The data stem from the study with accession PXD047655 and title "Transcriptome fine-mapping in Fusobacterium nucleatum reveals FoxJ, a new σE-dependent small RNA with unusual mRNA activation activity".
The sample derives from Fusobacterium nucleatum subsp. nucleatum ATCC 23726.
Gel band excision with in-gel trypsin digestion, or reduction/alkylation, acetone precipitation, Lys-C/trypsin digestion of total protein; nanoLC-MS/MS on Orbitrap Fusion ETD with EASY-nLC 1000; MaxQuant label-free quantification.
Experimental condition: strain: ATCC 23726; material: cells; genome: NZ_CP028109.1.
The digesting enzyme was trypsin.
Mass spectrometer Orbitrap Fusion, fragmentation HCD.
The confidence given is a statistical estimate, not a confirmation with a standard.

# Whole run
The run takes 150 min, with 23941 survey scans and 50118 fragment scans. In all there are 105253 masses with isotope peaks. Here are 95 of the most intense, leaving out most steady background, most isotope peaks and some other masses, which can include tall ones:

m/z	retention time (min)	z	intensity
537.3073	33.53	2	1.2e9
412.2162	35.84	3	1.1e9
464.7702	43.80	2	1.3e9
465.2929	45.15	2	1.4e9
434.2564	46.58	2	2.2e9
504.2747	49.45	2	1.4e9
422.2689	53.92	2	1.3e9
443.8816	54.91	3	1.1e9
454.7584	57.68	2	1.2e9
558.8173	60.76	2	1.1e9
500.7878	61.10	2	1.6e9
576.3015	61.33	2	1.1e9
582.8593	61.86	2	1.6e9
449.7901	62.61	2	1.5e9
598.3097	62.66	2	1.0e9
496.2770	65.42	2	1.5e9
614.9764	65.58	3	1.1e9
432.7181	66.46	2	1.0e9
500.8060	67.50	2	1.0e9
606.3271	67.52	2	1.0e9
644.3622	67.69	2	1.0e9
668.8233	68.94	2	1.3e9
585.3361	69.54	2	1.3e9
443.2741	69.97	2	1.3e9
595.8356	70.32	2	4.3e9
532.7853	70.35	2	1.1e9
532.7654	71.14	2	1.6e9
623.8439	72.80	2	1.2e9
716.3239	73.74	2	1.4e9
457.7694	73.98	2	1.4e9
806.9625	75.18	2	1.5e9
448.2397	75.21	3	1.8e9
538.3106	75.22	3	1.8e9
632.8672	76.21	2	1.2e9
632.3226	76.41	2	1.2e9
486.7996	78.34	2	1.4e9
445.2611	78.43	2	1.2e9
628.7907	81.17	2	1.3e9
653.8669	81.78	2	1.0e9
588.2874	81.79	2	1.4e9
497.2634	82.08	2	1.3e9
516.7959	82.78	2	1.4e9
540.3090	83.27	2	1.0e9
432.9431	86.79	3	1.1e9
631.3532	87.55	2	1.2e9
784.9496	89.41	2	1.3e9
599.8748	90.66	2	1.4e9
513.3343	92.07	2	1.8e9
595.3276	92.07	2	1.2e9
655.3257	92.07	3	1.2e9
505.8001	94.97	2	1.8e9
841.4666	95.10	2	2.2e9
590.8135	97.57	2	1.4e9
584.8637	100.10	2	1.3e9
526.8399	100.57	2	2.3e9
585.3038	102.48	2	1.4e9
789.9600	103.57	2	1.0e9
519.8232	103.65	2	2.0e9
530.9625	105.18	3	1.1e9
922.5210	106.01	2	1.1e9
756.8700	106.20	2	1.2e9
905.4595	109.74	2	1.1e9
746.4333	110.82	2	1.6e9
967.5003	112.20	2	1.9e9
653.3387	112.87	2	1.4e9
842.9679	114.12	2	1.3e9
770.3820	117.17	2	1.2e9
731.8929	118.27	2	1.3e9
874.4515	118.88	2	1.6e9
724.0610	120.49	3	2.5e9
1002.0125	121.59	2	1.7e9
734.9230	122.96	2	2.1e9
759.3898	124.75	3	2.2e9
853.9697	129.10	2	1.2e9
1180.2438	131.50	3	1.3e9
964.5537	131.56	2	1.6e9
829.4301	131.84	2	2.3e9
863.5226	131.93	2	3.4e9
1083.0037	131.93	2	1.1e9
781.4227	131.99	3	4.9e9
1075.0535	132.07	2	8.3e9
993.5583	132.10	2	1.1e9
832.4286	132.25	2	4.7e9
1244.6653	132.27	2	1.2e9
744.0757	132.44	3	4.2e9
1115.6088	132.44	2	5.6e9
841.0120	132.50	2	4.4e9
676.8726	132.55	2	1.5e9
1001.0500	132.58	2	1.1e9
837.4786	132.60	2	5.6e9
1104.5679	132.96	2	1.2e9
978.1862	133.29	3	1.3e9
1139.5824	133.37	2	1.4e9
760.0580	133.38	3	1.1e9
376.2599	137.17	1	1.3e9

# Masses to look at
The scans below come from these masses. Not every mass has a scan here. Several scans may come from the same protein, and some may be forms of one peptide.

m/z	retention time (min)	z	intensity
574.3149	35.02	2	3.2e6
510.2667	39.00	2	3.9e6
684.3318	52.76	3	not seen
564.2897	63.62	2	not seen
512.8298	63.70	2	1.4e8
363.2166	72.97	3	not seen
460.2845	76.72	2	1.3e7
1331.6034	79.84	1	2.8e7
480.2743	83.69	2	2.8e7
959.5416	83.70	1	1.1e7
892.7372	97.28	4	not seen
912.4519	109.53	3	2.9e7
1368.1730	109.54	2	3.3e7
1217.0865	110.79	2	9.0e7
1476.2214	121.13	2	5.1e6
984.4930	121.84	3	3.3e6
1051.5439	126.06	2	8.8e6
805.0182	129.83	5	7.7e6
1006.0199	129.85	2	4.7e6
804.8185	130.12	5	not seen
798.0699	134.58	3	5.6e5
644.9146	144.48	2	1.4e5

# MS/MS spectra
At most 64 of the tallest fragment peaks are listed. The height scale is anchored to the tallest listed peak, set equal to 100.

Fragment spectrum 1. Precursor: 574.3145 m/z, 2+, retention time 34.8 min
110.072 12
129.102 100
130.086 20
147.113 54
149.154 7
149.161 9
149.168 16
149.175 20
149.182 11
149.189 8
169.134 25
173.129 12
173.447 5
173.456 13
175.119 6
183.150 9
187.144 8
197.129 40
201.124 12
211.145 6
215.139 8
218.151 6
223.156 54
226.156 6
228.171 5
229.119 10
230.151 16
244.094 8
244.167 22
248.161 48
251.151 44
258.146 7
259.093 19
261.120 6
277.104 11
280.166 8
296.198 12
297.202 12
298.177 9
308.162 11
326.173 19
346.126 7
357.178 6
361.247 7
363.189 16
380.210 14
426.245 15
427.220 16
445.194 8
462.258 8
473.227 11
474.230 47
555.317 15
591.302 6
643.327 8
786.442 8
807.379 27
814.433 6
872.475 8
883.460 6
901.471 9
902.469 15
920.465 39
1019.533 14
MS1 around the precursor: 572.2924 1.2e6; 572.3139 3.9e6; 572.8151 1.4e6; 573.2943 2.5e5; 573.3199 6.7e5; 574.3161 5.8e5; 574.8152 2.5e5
Fragment matches: y(1)-H2O+ 129.10; y(1)-NH3+ 130.09; y(1)+ 147.11; b(2)-NH3+ 211.15; b(2)+ 228.17; y(2)-H2O+ 258.15; y(3)+ 363.19; y(4)+ 462.26; y(5)+ 591.30; y(7)+ 807.38; b(8)+ 872.48; y(8)+ 920.47; y(9)+ 1019.53
First choice: KVISEEVSEK 0.99
Source protein: Penicillin-binding protein, transpeptidase domain protein (ftsI, D5RCE1)

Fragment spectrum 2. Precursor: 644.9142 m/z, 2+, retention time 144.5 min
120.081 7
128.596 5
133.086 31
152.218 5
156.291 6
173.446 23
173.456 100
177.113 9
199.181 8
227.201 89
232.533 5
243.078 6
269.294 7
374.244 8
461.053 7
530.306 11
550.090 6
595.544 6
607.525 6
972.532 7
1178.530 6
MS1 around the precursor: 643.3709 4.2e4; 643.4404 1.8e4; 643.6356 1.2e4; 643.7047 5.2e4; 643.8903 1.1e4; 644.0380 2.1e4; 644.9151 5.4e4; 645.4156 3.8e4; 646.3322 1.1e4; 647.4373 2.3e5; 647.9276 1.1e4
Fragment matches: none
First choice: no reliable match

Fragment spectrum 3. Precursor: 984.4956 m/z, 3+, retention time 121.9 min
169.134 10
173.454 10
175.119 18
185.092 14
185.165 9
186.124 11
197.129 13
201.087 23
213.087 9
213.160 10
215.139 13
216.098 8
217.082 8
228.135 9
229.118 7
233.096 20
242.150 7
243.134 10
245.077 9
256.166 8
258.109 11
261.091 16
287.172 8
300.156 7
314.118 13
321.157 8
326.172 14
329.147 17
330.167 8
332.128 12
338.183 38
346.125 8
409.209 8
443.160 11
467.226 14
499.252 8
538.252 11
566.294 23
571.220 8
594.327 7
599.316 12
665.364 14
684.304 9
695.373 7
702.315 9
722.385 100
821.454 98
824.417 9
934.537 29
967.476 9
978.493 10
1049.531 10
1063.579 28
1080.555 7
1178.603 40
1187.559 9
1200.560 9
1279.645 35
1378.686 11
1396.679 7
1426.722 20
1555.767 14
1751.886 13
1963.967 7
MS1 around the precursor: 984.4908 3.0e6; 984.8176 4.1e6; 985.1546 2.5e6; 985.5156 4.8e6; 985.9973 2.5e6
Fragment matches: internal PV-CO 169.13; y(1)+ 175.12; internal PD-CO 185.09; internal IV-CO 185.17; internal GK 186.12; internal PV 197.13; internal AE 201.09; internal PD 213.09; internal IV 213.16; internal LT 215.14; internal TD 217.08; internal VE 229.12; a(2)+ 233.10; internal QL 242.15; internal EI 243.13; internal DE 245.08; internal VGV 256.17; internal EQ 258.11; b(2)+ 261.09; internal TGK 287.17; b(3)-H2O+ 314.12; y(2)-NH3+ 321.16; internal PVE 326.17; internal AEQ 329.15; b(3)+ 332.13; y(2)+ 338.18; internal TDE 346.13; internal PDPV 409.21; b(4)-H2O+ 443.16; y(3)+ 467.23; internal PDPVE 538.25; y(4)+ 566.29; b(5)-H2O+ 571.22; y(5)+ 665.36; b(6)-H2O+ 684.30; b(6)+ 702.32; y(6)+ 722.39; y(7)+ 821.45; y(8)+ 934.54; y(9)+ 1063.58; y(10)+ 1178.60; b(11)+ 1200.56; y(11)+ 1279.65; b(13)+ 1396.68; y(12)+ 1426.72; y(13)+ 1555.77; y(15)+ 1751.89; y(17)+ 1963.97
First choice: EMAEQLTGKPDPVEFTDEIVGVVEYR 0.90
Source protein: Citrate lyase alpha chain (citF, D5RB15)

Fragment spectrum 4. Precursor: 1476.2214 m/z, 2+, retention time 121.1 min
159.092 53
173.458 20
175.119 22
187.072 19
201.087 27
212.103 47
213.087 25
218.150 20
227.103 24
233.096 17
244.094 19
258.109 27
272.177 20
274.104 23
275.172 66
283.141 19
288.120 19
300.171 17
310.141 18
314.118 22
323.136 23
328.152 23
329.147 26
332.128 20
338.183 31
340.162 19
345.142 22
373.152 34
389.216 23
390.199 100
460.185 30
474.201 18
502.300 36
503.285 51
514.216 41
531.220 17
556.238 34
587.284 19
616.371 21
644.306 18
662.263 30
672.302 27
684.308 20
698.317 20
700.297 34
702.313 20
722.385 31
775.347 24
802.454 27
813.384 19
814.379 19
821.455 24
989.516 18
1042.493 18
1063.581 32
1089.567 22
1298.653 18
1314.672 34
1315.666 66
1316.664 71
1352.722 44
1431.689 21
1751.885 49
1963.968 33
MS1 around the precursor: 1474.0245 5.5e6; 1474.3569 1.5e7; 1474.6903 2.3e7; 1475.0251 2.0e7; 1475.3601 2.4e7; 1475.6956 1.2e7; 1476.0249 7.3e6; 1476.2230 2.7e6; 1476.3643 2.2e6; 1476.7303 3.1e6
Same neutral mass as scan 3, in a different charge state. Recurring here: scan 3's b(6)+, y(1)+, y(2)+, y(6)+, y(7)+, y(9)+, y(15)+ and y(17)+.
Fragment matches: y(1)+ 175.12; a(2)+ 233.10; b(3)-H2O+ 314.12; b(3)+ 332.13; y(2)+ 338.18; b(6)-H2O+ 684.31; b(6)+ 702.31; y(6)+ 722.39; y(7)+ 821.46; y(9)+ 1063.58; y(15)+ 1751.89; y(17)+ 1963.97
First choice: EMAEQLTGKPDPVEFTDEIVGVVEYR 0.90
Source protein: Citrate lyase alpha chain (citF, D5RB15)

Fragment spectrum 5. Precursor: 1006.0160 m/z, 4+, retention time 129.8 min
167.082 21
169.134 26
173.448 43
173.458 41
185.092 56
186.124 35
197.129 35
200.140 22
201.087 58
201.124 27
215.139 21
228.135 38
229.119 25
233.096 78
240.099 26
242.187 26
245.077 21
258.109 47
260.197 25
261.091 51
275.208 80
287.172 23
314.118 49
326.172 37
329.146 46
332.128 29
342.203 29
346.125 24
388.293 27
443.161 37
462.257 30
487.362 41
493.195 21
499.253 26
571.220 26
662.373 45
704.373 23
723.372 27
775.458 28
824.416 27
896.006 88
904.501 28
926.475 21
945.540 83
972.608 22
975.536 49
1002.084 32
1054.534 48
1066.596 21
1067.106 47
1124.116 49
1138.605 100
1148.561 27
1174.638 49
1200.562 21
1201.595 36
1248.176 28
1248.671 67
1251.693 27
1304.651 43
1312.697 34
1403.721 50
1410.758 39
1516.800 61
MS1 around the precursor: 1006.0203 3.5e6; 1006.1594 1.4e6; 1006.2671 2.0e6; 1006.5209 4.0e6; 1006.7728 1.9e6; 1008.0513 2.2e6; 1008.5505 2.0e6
Fragment matches: a(2)+ 233.10; b(2)+ 261.09; y(2)+ 275.21; internal TGK 287.17; b(3)-H2O+ 314.12; internal PVE 326.17; internal AEQ 329.15; b(3)+ 332.13; internal EIV 342.20; internal TDE 346.13; y(3)+ 388.29; b(4)-H2O+ 443.16; y(4)+ 487.36; internal EFTD 493.20; b(5)-H2O+ 571.22; y(16)++ 896.01; y(17)++ 945.54; y(9)+ 972.61; y(18)++ 1002.08; y(19)++ 1066.60; y(19)++ isotope 1067.11; y(20)++ 1124.12; y(21)++ 1174.64; b(11)+ 1200.56; y(22)++ 1248.18; y(22)++ isotope 1248.67; y(23)++ 1312.70; y(25)++ 1410.76; y(27)++ 1516.80
First choice: EMAEQLTGKPDPVEFTDEIVGVVEYRDGSIIDVIKK with an M+1 precursor 0.90
Source protein: Citrate lyase alpha chain (citF, D5RB15)

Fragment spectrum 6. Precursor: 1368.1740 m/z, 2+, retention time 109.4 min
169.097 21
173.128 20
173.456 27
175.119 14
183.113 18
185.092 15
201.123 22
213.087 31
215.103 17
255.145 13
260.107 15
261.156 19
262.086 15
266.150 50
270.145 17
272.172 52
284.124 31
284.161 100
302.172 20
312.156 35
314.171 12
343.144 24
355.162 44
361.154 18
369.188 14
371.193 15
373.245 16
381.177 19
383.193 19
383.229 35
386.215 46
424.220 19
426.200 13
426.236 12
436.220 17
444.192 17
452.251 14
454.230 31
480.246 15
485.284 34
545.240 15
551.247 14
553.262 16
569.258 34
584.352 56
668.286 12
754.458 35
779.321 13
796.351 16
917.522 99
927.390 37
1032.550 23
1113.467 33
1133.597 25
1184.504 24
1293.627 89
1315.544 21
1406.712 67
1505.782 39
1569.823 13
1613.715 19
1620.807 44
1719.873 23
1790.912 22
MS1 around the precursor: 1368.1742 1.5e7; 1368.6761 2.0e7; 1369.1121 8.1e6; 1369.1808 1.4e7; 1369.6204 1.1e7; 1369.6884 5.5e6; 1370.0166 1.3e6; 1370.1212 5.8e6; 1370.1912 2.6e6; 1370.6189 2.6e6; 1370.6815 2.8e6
Fragment matches: a(2)+ 173.13; y(1)+ 175.12; b(2)-H2O+ 183.11; b(2)+ 201.12; y(2)-NH3+ 255.15; internal VC(+57.02) 260.11; internal C(+57.02)T 262.09; y(2)+ 272.17; internal PGE 284.12; b(3)-H2O+ 284.16; b(3)+ 302.17; internal TVC(+57.02)-H2O 343.14; internal PGEA 355.16; internal TVC(+57.02) 361.15; y(3)-NH3+ 369.19; b(4)-H2O+ 383.23; y(3)+ 386.22; internal PGEAV 454.23; y(4)+ 485.28; internal PGEAVD 569.26; y(5)+ 584.35; y(7)+ 754.46; y(8)+ 917.52; y(9)+ 1032.55; y(10)+ 1133.60; y(11)+ 1293.63; y(12)+ 1406.71; y(13)+ 1505.78; y(14)+ 1620.81; y(15)+ 1719.87; y(16)+ 1790.91
First choice: VTTVC(+57.02)TPGEAVDVIC(+57.02)TDYGIVVNPR 0.99
Source protein: Citrate lyase alpha chain (citF, D5RB15)
Likely interfering peptide: VDVPAPDVNTNGQIMAWMQDEYNK (2+), giving b(2)+ 215.10; y(2)+ 261.16; b(3)+ 314.17; y(3)+ 424.22; y(4)+ 553.26; y(5)+ 668.29; y(6)+ 796.35; y(7)+ 927.39; y(8)+ 1113.47; y(9)+ 1184.50; y(10)+ 1315.54; y(13)+ 1613.72

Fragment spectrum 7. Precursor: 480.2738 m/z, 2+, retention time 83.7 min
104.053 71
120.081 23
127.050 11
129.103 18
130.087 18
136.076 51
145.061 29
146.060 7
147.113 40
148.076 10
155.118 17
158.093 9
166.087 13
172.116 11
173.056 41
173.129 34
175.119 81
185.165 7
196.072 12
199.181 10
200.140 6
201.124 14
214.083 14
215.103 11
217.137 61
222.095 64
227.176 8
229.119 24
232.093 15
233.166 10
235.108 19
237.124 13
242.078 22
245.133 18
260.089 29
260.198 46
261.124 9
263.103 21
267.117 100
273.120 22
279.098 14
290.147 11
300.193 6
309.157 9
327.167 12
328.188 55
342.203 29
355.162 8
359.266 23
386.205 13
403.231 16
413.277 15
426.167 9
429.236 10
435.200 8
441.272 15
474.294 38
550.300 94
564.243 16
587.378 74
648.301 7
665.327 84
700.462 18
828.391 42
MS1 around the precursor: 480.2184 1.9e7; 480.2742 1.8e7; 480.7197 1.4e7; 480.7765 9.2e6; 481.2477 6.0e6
Fragment matches: y(1)-H2O+ 129.10; y(1)-NH3+ 130.09; a(2)+ 145.06; y(1)+ 147.11; b(2)+ 173.06; a(3)+ 232.09; b(3)-H2O+ 242.08; b(3)+ 260.09; y(2)+ 260.20; internal IDV 328.19; internal IID 342.20; b(4)-H2O+ 355.16; y(3)+ 359.27; internal SIID 429.24; internal IIDV 441.27; y(4)+ 474.29; y(5)+ 587.38; y(6)+ 700.46
First choice: DGSIIDVIK 0.99
Source protein: Citrate lyase alpha chain (citF, D5RB15)
Likely interfering peptide: MYDFLDR (2+), giving y(1)+ 175.12; y(2)+ 290.15; y(3)+ 403.23; y(4)+ 550.30; y(5)+ 665.33; y(6)+ 828.39

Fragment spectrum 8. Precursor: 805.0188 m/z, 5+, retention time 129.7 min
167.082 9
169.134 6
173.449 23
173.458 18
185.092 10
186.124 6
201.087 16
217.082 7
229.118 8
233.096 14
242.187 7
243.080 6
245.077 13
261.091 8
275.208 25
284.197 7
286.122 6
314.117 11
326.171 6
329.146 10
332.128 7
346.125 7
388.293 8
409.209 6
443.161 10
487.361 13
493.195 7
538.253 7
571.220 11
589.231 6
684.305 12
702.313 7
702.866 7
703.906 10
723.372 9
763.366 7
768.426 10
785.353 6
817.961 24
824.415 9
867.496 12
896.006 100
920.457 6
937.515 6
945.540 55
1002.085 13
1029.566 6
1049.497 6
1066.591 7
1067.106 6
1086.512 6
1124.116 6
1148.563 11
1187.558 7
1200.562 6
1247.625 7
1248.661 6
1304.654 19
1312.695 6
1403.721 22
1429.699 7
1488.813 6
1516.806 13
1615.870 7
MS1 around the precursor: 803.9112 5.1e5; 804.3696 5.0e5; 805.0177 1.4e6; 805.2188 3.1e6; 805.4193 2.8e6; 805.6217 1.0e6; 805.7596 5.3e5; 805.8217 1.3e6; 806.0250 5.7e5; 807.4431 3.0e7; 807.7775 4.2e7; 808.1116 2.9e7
Fragment matches: internal GK 186.12; internal AE 201.09; internal TD 217.08; internal VE 229.12; a(2)+ 233.10; internal IK 242.19; b(2)-H2O+ 243.08; internal DE 245.08; b(2)+ 261.09; y(2)+ 275.21; b(3)-H2O+ 314.12; internal PVE 326.17; internal AEQ 329.15; b(3)+ 332.13; internal TDE 346.13; y(3)+ 388.29; internal PDPV 409.21; b(4)-H2O+ 443.16; y(4)+ 487.36; internal EFTD 493.20; internal PDPVE 538.25; b(5)-H2O+ 571.22; b(5)+ 589.23; b(6)-H2O+ 684.31; b(6)+ 702.31; y(12)++ 703.91; b(14)++ 763.37; y(13)++ 768.43; b(7)-H2O+ 785.35; y(14)++ 817.96; y(15)++ 867.50; y(16)++ 896.01; y(17)++ 945.54; y(18)++ 1002.09; y(20)++ 1124.12; b(11)+ 1200.56; y(23)++ 1312.70; y(27)++ 1516.81
First choice: EMAEQLTGKPDPVEFTDEIVGVVEYRDGSIIDVIKK with an M+1 precursor 0.99
Source protein: Citrate lyase alpha chain (citF, D5RB15)

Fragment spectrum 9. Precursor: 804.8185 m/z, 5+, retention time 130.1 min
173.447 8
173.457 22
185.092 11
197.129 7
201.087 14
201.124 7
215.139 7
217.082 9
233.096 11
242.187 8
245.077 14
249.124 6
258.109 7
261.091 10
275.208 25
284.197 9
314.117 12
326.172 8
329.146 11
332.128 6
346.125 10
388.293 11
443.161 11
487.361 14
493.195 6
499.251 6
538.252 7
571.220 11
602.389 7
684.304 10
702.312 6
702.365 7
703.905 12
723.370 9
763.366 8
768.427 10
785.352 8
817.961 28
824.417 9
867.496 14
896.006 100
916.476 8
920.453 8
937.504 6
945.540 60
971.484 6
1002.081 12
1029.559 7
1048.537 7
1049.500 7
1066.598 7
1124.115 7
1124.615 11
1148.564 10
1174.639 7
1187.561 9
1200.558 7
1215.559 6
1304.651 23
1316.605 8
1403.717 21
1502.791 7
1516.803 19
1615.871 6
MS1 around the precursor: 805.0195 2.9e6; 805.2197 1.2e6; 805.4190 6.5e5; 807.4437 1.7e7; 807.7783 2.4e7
Relative to scan 3, this peptide measures about 1068.59 Da heavier. The peaks in common include that scan's b(2)+, b(3)+, b(6)+ and b(11)+.
Fragment matches: internal PV 197.13; internal AE 201.09; internal SI 201.12; internal LT 215.14; internal TD 217.08; a(2)+ 233.10; internal IK 242.19; internal DE 245.08; internal FT 249.12; internal EQ 258.11; b(2)+ 261.09; y(2)+ 275.21; b(3)-H2O+ 314.12; internal PVE 326.17; internal AEQ 329.15; b(3)+ 332.13; internal TDE 346.13; y(3)+ 388.29; b(4)-H2O+ 443.16; y(4)+ 487.36; internal EFTD 493.20; internal PDPVE 538.25; b(5)-H2O+ 571.22; y(5)+ 602.39; b(6)-H2O+ 684.30; b(6)+ 702.31; y(12)++ 703.91; b(14)++ 763.37; y(13)++ 768.43; b(7)-H2O+ 785.35; y(14)++ 817.96; y(15)++ 867.50; y(16)++ 896.01; y(17)++ 945.54; y(18)++ 1002.08; y(19)++ 1066.60; y(20)++ 1124.12; y(20)++ isotope 1124.62; y(21)++ 1174.64; b(11)+ 1200.56; y(27)++ 1516.80
First choice: EMAEQLTGKPDPVEFTDEIVGVVEYRDGSIIDVIKK 0.99
Source protein: Citrate lyase alpha chain (citF, D5RB15)

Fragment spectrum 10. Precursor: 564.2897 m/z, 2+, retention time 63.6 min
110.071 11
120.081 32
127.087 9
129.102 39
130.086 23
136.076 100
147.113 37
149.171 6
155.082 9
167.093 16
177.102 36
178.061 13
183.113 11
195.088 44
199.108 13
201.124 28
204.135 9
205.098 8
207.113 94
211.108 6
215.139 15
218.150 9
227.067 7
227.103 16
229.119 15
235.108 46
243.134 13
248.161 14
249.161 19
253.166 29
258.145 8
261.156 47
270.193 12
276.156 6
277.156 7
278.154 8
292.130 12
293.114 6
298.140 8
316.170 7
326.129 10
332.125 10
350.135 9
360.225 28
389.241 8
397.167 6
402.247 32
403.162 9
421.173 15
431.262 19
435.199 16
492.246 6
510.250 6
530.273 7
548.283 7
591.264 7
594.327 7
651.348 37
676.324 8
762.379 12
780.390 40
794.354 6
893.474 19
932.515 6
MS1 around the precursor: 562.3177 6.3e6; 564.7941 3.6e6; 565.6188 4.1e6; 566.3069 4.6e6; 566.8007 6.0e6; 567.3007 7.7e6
Fragment matches: y(1)-H2O+ 129.10; y(1)-NH3+ 130.09; imm Y 136.08; y(1)+ 147.11; y(2)+ 204.14; a(2)+ 207.11; internal IE-CO 215.14; b(2)+ 235.11; internal IE 243.13; internal YI-CO 249.16; y(3)+ 261.16; internal YI 277.16; internal GYA 292.13; internal EGY-H2O 332.13; internal EGY 350.14; y(4)+ 360.23; internal EGYA 421.17; y(5)+ 431.26; y(6)+ 594.33; y(7)+ 651.35; y(8)-H2O+ 762.38; y(8)+ 780.39; y(9)+ 893.47
First choice: AYIEGYAVGGK 0.99
Source protein: Penicillin-binding protein, transpeptidase domain protein (ftsI, D5RCE1)

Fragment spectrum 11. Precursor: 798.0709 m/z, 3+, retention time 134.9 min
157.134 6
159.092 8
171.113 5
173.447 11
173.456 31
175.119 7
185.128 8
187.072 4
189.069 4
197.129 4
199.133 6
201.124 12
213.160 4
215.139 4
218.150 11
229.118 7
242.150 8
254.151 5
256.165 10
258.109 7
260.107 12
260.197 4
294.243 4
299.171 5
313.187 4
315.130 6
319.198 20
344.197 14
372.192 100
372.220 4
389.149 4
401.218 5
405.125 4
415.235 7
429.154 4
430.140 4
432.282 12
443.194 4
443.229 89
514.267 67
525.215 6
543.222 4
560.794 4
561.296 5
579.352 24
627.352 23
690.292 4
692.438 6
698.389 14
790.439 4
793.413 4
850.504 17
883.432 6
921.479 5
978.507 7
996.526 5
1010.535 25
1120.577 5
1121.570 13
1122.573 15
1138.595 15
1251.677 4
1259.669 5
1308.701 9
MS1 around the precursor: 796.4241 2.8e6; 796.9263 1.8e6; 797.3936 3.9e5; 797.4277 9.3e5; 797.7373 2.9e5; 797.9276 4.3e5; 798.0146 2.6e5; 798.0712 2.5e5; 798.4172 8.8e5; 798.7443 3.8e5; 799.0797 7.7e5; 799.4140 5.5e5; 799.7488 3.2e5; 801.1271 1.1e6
Fragment matches: none
First choice: unidentified

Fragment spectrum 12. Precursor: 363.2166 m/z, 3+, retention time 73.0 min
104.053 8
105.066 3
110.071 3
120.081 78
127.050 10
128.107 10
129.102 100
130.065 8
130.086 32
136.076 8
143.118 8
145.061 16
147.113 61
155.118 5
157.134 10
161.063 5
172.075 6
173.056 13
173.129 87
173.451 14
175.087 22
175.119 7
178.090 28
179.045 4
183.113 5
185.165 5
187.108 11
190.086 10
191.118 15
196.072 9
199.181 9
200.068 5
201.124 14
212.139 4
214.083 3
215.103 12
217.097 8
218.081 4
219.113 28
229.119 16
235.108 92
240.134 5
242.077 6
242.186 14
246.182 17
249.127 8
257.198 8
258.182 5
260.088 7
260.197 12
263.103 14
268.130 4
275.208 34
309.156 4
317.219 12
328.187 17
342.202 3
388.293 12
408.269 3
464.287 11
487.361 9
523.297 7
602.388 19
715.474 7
Compared with scan 7, this peptide measures about 128.09 Da heavier. Shared peaks include scan 7's b(2)+, b(3)+ and y(1)+. Shifted by that mass: scan 7's y(2)+ to 388.29 (y(3)+ here), y(3)+ to 487.36 (y(4)+ here), y(4)+ to 602.39 (y(5)+ here), y(5)+ to 715.47 (y(6)+ here).
Fragment matches: y(1)-H2O+ 129.10; y(1)-NH3+ 130.09; a(2)+ 145.06; y(1)+ 147.11; b(2)+ 173.06; b(3)-H2O+ 242.08; y(2)-H2O+ 257.20; y(2)-NH3+ 258.18; b(3)+ 260.09; y(2)+ 275.21; internal IDV 328.19; internal IID 342.20; y(3)+ 388.29; y(4)+ 487.36; y(5)+ 602.39; y(6)+ 715.47
First choice: DGSIIDVIKK 0.99
Source protein: Citrate lyase alpha chain (citF, D5RB15)

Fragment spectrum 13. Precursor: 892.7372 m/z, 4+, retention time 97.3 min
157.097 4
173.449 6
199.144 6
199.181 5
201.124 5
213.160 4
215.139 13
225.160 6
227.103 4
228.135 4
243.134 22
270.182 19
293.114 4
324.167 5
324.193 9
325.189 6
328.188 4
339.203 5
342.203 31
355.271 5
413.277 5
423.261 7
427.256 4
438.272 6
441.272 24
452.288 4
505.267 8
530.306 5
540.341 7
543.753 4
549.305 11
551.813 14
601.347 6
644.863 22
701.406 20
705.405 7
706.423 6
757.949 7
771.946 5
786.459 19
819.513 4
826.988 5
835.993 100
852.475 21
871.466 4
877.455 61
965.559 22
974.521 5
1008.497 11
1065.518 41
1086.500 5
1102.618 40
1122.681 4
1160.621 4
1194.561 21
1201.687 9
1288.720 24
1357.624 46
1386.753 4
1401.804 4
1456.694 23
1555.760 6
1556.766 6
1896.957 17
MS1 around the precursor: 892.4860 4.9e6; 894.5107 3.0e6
Fragment matches: none
First choice: unidentified

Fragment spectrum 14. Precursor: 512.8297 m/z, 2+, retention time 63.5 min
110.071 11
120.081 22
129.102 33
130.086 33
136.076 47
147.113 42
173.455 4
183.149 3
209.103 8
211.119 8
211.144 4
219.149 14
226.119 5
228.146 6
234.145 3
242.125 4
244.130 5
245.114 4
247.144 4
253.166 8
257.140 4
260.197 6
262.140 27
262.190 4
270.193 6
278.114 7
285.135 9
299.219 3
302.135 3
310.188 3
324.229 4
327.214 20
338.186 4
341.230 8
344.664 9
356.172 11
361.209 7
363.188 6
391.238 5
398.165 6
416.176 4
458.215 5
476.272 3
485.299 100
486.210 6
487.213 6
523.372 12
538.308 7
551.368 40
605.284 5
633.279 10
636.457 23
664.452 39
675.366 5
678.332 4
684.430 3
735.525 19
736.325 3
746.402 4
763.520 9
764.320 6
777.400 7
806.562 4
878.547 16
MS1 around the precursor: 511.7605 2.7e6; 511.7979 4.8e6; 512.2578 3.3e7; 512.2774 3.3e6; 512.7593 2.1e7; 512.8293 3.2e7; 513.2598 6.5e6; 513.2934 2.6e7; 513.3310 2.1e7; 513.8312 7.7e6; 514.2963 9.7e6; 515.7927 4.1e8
Fragment matches: y(1)-H2O+ 129.10; y(1)-NH3+ 130.09; y(1)+ 147.11; b(2)-NH3+ 211.12; b(2)+ 228.15; y(2)-H2O+ 244.13; y(2)-NH3+ 245.11; y(2)+ 262.14; internal IPI 324.23; b(3)+ 341.23; y(3)+ 361.21; a(5)+ 523.37; b(5)+ 551.37; a(6)+ 636.46; b(6)+ 664.45; y(6)+ 684.43; a(7)+ 735.53; b(7)+ 763.52; b(8)+ 878.55
First choice: ARIPIIVDK 0.99
Source protein: Citrate lyase alpha chain (citF, D5RB15)
Likely interfering peptide: GGYAHFMIK (2+), giving y(2)+ 260.20; b(3)+ 278.11; y(3)+ 391.24; b(5)+ 486.21; y(4)+ 538.31; b(6)+ 633.28; y(5)+ 675.37; y(6)+ 746.40; b(7)+ 764.32

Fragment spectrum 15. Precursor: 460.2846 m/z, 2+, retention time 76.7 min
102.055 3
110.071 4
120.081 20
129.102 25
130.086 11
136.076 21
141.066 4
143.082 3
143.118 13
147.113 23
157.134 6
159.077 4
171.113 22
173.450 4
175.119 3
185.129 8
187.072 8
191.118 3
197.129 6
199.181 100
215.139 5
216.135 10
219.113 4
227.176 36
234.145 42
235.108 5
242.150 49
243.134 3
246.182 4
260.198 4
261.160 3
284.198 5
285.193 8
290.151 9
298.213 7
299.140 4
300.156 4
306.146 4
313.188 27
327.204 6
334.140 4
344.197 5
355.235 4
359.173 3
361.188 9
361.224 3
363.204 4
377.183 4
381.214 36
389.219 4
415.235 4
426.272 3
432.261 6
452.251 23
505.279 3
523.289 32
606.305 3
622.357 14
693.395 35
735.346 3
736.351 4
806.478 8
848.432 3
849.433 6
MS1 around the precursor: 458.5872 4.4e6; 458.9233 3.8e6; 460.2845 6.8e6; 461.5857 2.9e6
Fragment matches: imm F 120.08; y(1)-H2O+ 129.10; y(1)-NH3+ 130.09; internal AA 143.08; internal AV-CO 143.12; y(1)+ 147.11; internal LA-CO 157.13; internal AV 171.11; internal LA 185.13; internal AF-CO 191.12; a(2)+ 199.18; y(2)-H2O+ 216.14; internal AF 219.11; b(2)+ 227.18; y(2)+ 234.15; internal FS 235.11; internal AVA 242.15; internal LAV 284.20; internal AAF 290.15; b(3)+ 298.21; internal AFS 306.15; internal AVAA 313.19; internal LAVA 355.24; y(3)-H2O+ 363.20; internal AAFS 377.18; y(3)+ 381.21; internal VAAF 389.22; y(4)+ 452.25; y(5)-H2O+ 505.28; y(5)+ 523.29; y(6)+ 622.36; y(7)+ 693.40; y(8)+ 806.48
First choice: ILAVAAFSK 0.99
Source protein: Penicillin-binding protein, transpeptidase domain protein (ftsI, D5RCE1)

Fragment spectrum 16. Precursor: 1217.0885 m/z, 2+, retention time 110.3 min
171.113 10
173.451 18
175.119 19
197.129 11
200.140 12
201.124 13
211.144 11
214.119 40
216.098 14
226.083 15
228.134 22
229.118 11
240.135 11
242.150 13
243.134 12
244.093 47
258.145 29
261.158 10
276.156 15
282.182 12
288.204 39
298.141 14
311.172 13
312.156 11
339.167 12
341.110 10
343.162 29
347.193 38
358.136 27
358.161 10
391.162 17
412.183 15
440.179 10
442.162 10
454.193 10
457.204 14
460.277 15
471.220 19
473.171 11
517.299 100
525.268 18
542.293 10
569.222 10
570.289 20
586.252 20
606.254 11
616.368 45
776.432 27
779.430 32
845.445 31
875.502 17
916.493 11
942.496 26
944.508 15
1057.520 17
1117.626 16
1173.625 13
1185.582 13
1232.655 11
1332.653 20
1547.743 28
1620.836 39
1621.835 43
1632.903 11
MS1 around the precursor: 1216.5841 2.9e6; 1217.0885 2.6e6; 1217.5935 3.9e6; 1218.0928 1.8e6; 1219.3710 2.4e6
Fragment matches: none
First choice: not identified
Several fragments fit a peptide of similar m/z: VNENLDSISQFQDYYVGLAEK (2+), giving b(2)+ 214.12; y(2)+ 276.16; b(3)+ 343.16; y(3)+ 347.19; b(4)+ 457.20; y(4)+ 460.28; y(5)+ 517.30; b(5)+ 570.29; y(6)+ 616.37; y(7)+ 779.43; y(8)+ 942.50; y(9)+ 1057.52; y(10)+ 1185.58; y(11)+ 1332.65; y(13)+ 1547.74

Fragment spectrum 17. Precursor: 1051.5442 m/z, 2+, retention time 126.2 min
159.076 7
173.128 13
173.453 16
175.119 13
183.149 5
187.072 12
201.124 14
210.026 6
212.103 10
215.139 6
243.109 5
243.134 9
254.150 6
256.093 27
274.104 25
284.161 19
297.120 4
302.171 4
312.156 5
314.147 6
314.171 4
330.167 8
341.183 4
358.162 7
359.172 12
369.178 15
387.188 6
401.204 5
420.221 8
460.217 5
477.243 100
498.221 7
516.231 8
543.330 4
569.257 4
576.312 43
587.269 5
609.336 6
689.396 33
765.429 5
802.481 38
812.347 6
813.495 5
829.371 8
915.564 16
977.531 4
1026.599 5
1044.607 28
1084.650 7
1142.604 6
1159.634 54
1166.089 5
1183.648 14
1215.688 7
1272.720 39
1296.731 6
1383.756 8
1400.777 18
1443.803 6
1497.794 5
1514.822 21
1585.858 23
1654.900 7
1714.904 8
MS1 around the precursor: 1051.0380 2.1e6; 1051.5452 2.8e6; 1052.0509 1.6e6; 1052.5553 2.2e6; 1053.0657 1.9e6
Fragment matches: none
First choice: no reliable match
Several fragments fit a peptide of similar m/z: DASLEANQIDEILLVGGSTR (2+), giving y(1)+ 175.12; b(2)+ 187.07; b(3)+ 274.10; b(4)+ 387.19; y(4)+ 420.22; y(5)+ 477.24; b(5)+ 516.23; y(6)+ 576.31; b(6)+ 587.27; y(7)+ 689.40; y(8)+ 802.48; b(8)+ 829.37; y(9)+ 915.56; y(10)+ 1044.61; y(11)+ 1159.63; y(12)+ 1272.72; y(13)+ 1400.78; y(14)+ 1514.82; y(15)+ 1585.86; y(16)+ 1714.90

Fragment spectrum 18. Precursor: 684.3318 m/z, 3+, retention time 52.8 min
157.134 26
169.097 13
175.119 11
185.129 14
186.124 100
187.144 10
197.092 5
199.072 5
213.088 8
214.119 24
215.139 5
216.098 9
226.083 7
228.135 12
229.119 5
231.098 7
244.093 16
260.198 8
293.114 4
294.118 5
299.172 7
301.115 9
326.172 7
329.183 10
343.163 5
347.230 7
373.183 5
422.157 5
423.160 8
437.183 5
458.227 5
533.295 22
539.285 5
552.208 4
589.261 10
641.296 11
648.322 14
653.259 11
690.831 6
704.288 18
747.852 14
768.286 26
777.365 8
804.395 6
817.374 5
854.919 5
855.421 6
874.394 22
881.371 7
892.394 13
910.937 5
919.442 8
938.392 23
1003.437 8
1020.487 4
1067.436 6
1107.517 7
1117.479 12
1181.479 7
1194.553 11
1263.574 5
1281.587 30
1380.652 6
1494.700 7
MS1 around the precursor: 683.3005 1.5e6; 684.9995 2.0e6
Fragment matches: a(2)+ 186.12; internal TI-CO 187.14; b(2)-NH3+ 197.09; internal ET-H2O 213.09; b(2)+ 214.12; internal TI 215.14; internal IN 228.14; internal VE 229.12; internal ET 231.10; y(2)+ 260.20; internal TIN 329.18; b(3)+ 343.16; y(3)+ 347.23; internal ETIN 458.23; y(5)+ 533.30; b(5)-H2O+ 539.29; y(11)-NH3++ 589.26; y(12)++ 641.30; y(6)+ 648.32; y(13)++ 690.83; y(14)++ 747.85; y(7)+ 777.37; y(15)++ 804.40; y(16)++ 854.92; y(16)++ isotope 855.42; y(8)+ 892.39; y(17)++ 919.44; y(9)+ 1020.49; y(10)+ 1107.52; y(11)+ 1194.55; y(12)-H2O+ 1263.57; y(12)+ 1281.59; y(13)+ 1380.65; y(14)+ 1494.70
First choice: NVETINVSSSKDEN(+0.98)GESIK 0.99
Source protein: Penicillin-binding protein, transpeptidase domain protein (ftsI, D5RCE1)

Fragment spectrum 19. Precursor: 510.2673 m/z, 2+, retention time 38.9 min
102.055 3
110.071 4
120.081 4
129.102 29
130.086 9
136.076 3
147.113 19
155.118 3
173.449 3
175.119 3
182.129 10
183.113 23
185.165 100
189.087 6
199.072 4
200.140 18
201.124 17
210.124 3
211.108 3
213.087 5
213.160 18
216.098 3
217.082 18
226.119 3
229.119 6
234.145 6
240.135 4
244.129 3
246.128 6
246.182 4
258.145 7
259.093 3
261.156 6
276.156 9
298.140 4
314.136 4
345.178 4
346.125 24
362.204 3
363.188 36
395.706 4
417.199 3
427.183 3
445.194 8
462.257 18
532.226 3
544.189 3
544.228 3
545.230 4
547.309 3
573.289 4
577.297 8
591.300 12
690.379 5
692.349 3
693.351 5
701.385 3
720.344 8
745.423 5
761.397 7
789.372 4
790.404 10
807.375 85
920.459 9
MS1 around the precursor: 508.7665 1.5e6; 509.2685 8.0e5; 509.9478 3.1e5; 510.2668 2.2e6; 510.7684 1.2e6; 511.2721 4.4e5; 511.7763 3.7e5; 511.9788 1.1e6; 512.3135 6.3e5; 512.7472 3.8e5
Compared with scan 1, the neutral mass is about 128.09 Da lighter. Recurring here: scan 1's y(1)+, y(3)+, y(4)+, y(5)+, y(7)+ and y(8)+.
Fragment matches: imm E 102.06; y(1)-H2O+ 129.10; y(1)-NH3+ 130.09; y(1)+ 147.11; internal IS-H2O 183.11; a(2)+ 185.17; internal SE-CO 189.09; internal SE-H2O 199.07; internal IS 201.12; internal EV-H2O 211.11; b(2)+ 213.16; internal SE 217.08; internal EV 229.12; y(2)-H2O+ 258.15; internal EE 259.09; y(2)+ 276.16; y(3)-H2O+ 345.18; internal SEE 346.13; y(3)+ 363.19; internal SEEV 445.19; y(4)+ 462.26; y(5)-H2O+ 573.29; y(5)+ 591.30; y(6)+ 720.34; y(7)-H2O+ 789.37; y(7)+ 807.38; y(8)+ 920.46
First choice: VISEEVSEK 0.99
Source protein: Penicillin-binding protein, transpeptidase domain protein (ftsI, D5RCE1)

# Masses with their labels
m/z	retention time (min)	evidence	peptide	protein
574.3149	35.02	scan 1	KVISEEVSEK	ftsI
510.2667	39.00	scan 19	VISEEVSEK	ftsI
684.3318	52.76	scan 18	NVETINVSSSKDEN(+0.98)GESIK	ftsI
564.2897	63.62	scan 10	AYIEGYAVGGK	ftsI
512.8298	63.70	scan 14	ARIPIIVDK	citF
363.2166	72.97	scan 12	DGSIIDVIKK	citF
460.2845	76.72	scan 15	ILAVAAFSK	ftsI
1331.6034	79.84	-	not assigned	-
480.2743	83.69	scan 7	DGSIIDVIK	citF
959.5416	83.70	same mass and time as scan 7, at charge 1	DGSIIDVIK	citF
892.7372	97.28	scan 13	not assigned	-
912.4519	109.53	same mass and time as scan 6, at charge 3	VTTVC(+57.02)TPGEAVDVIC(+57.02)TDYGIVVNPR	citF
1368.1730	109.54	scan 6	VTTVC(+57.02)TPGEAVDVIC(+57.02)TDYGIVVNPR	citF
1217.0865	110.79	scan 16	not assigned	-
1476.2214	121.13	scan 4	EMAEQLTGKPDPVEFTDEIVGVVEYR	citF
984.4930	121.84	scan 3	EMAEQLTGKPDPVEFTDEIVGVVEYR	citF
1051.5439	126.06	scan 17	not assigned	-
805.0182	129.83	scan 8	EMAEQLTGKPDPVEFTDEIVGVVEYRDGSIIDVIKK with an M+1 precursor	citF
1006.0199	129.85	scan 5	EMAEQLTGKPDPVEFTDEIVGVVEYRDGSIIDVIKK with an M+1 precursor	citF
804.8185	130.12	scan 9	EMAEQLTGKPDPVEFTDEIVGVVEYRDGSIIDVIKK	citF
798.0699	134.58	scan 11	not assigned	-
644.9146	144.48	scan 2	not assigned	-

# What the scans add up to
- Scans 1, 10, 15, 18 and 19: 5 peptides of Penicillin-binding protein, transpeptidase domain protein (ftsI, D5RCE1). These scans cover residues 337-345, 528-537, 554-564 and 641-659 of its 723 residues.
- Scans 3, 4, 5, 6, 7, 8, 9, 12 and 14: 6 peptides of Citrate lyase alpha chain (citF, D5RB15). These scans cover residues 422-455 and 478-513 of its 516 residues.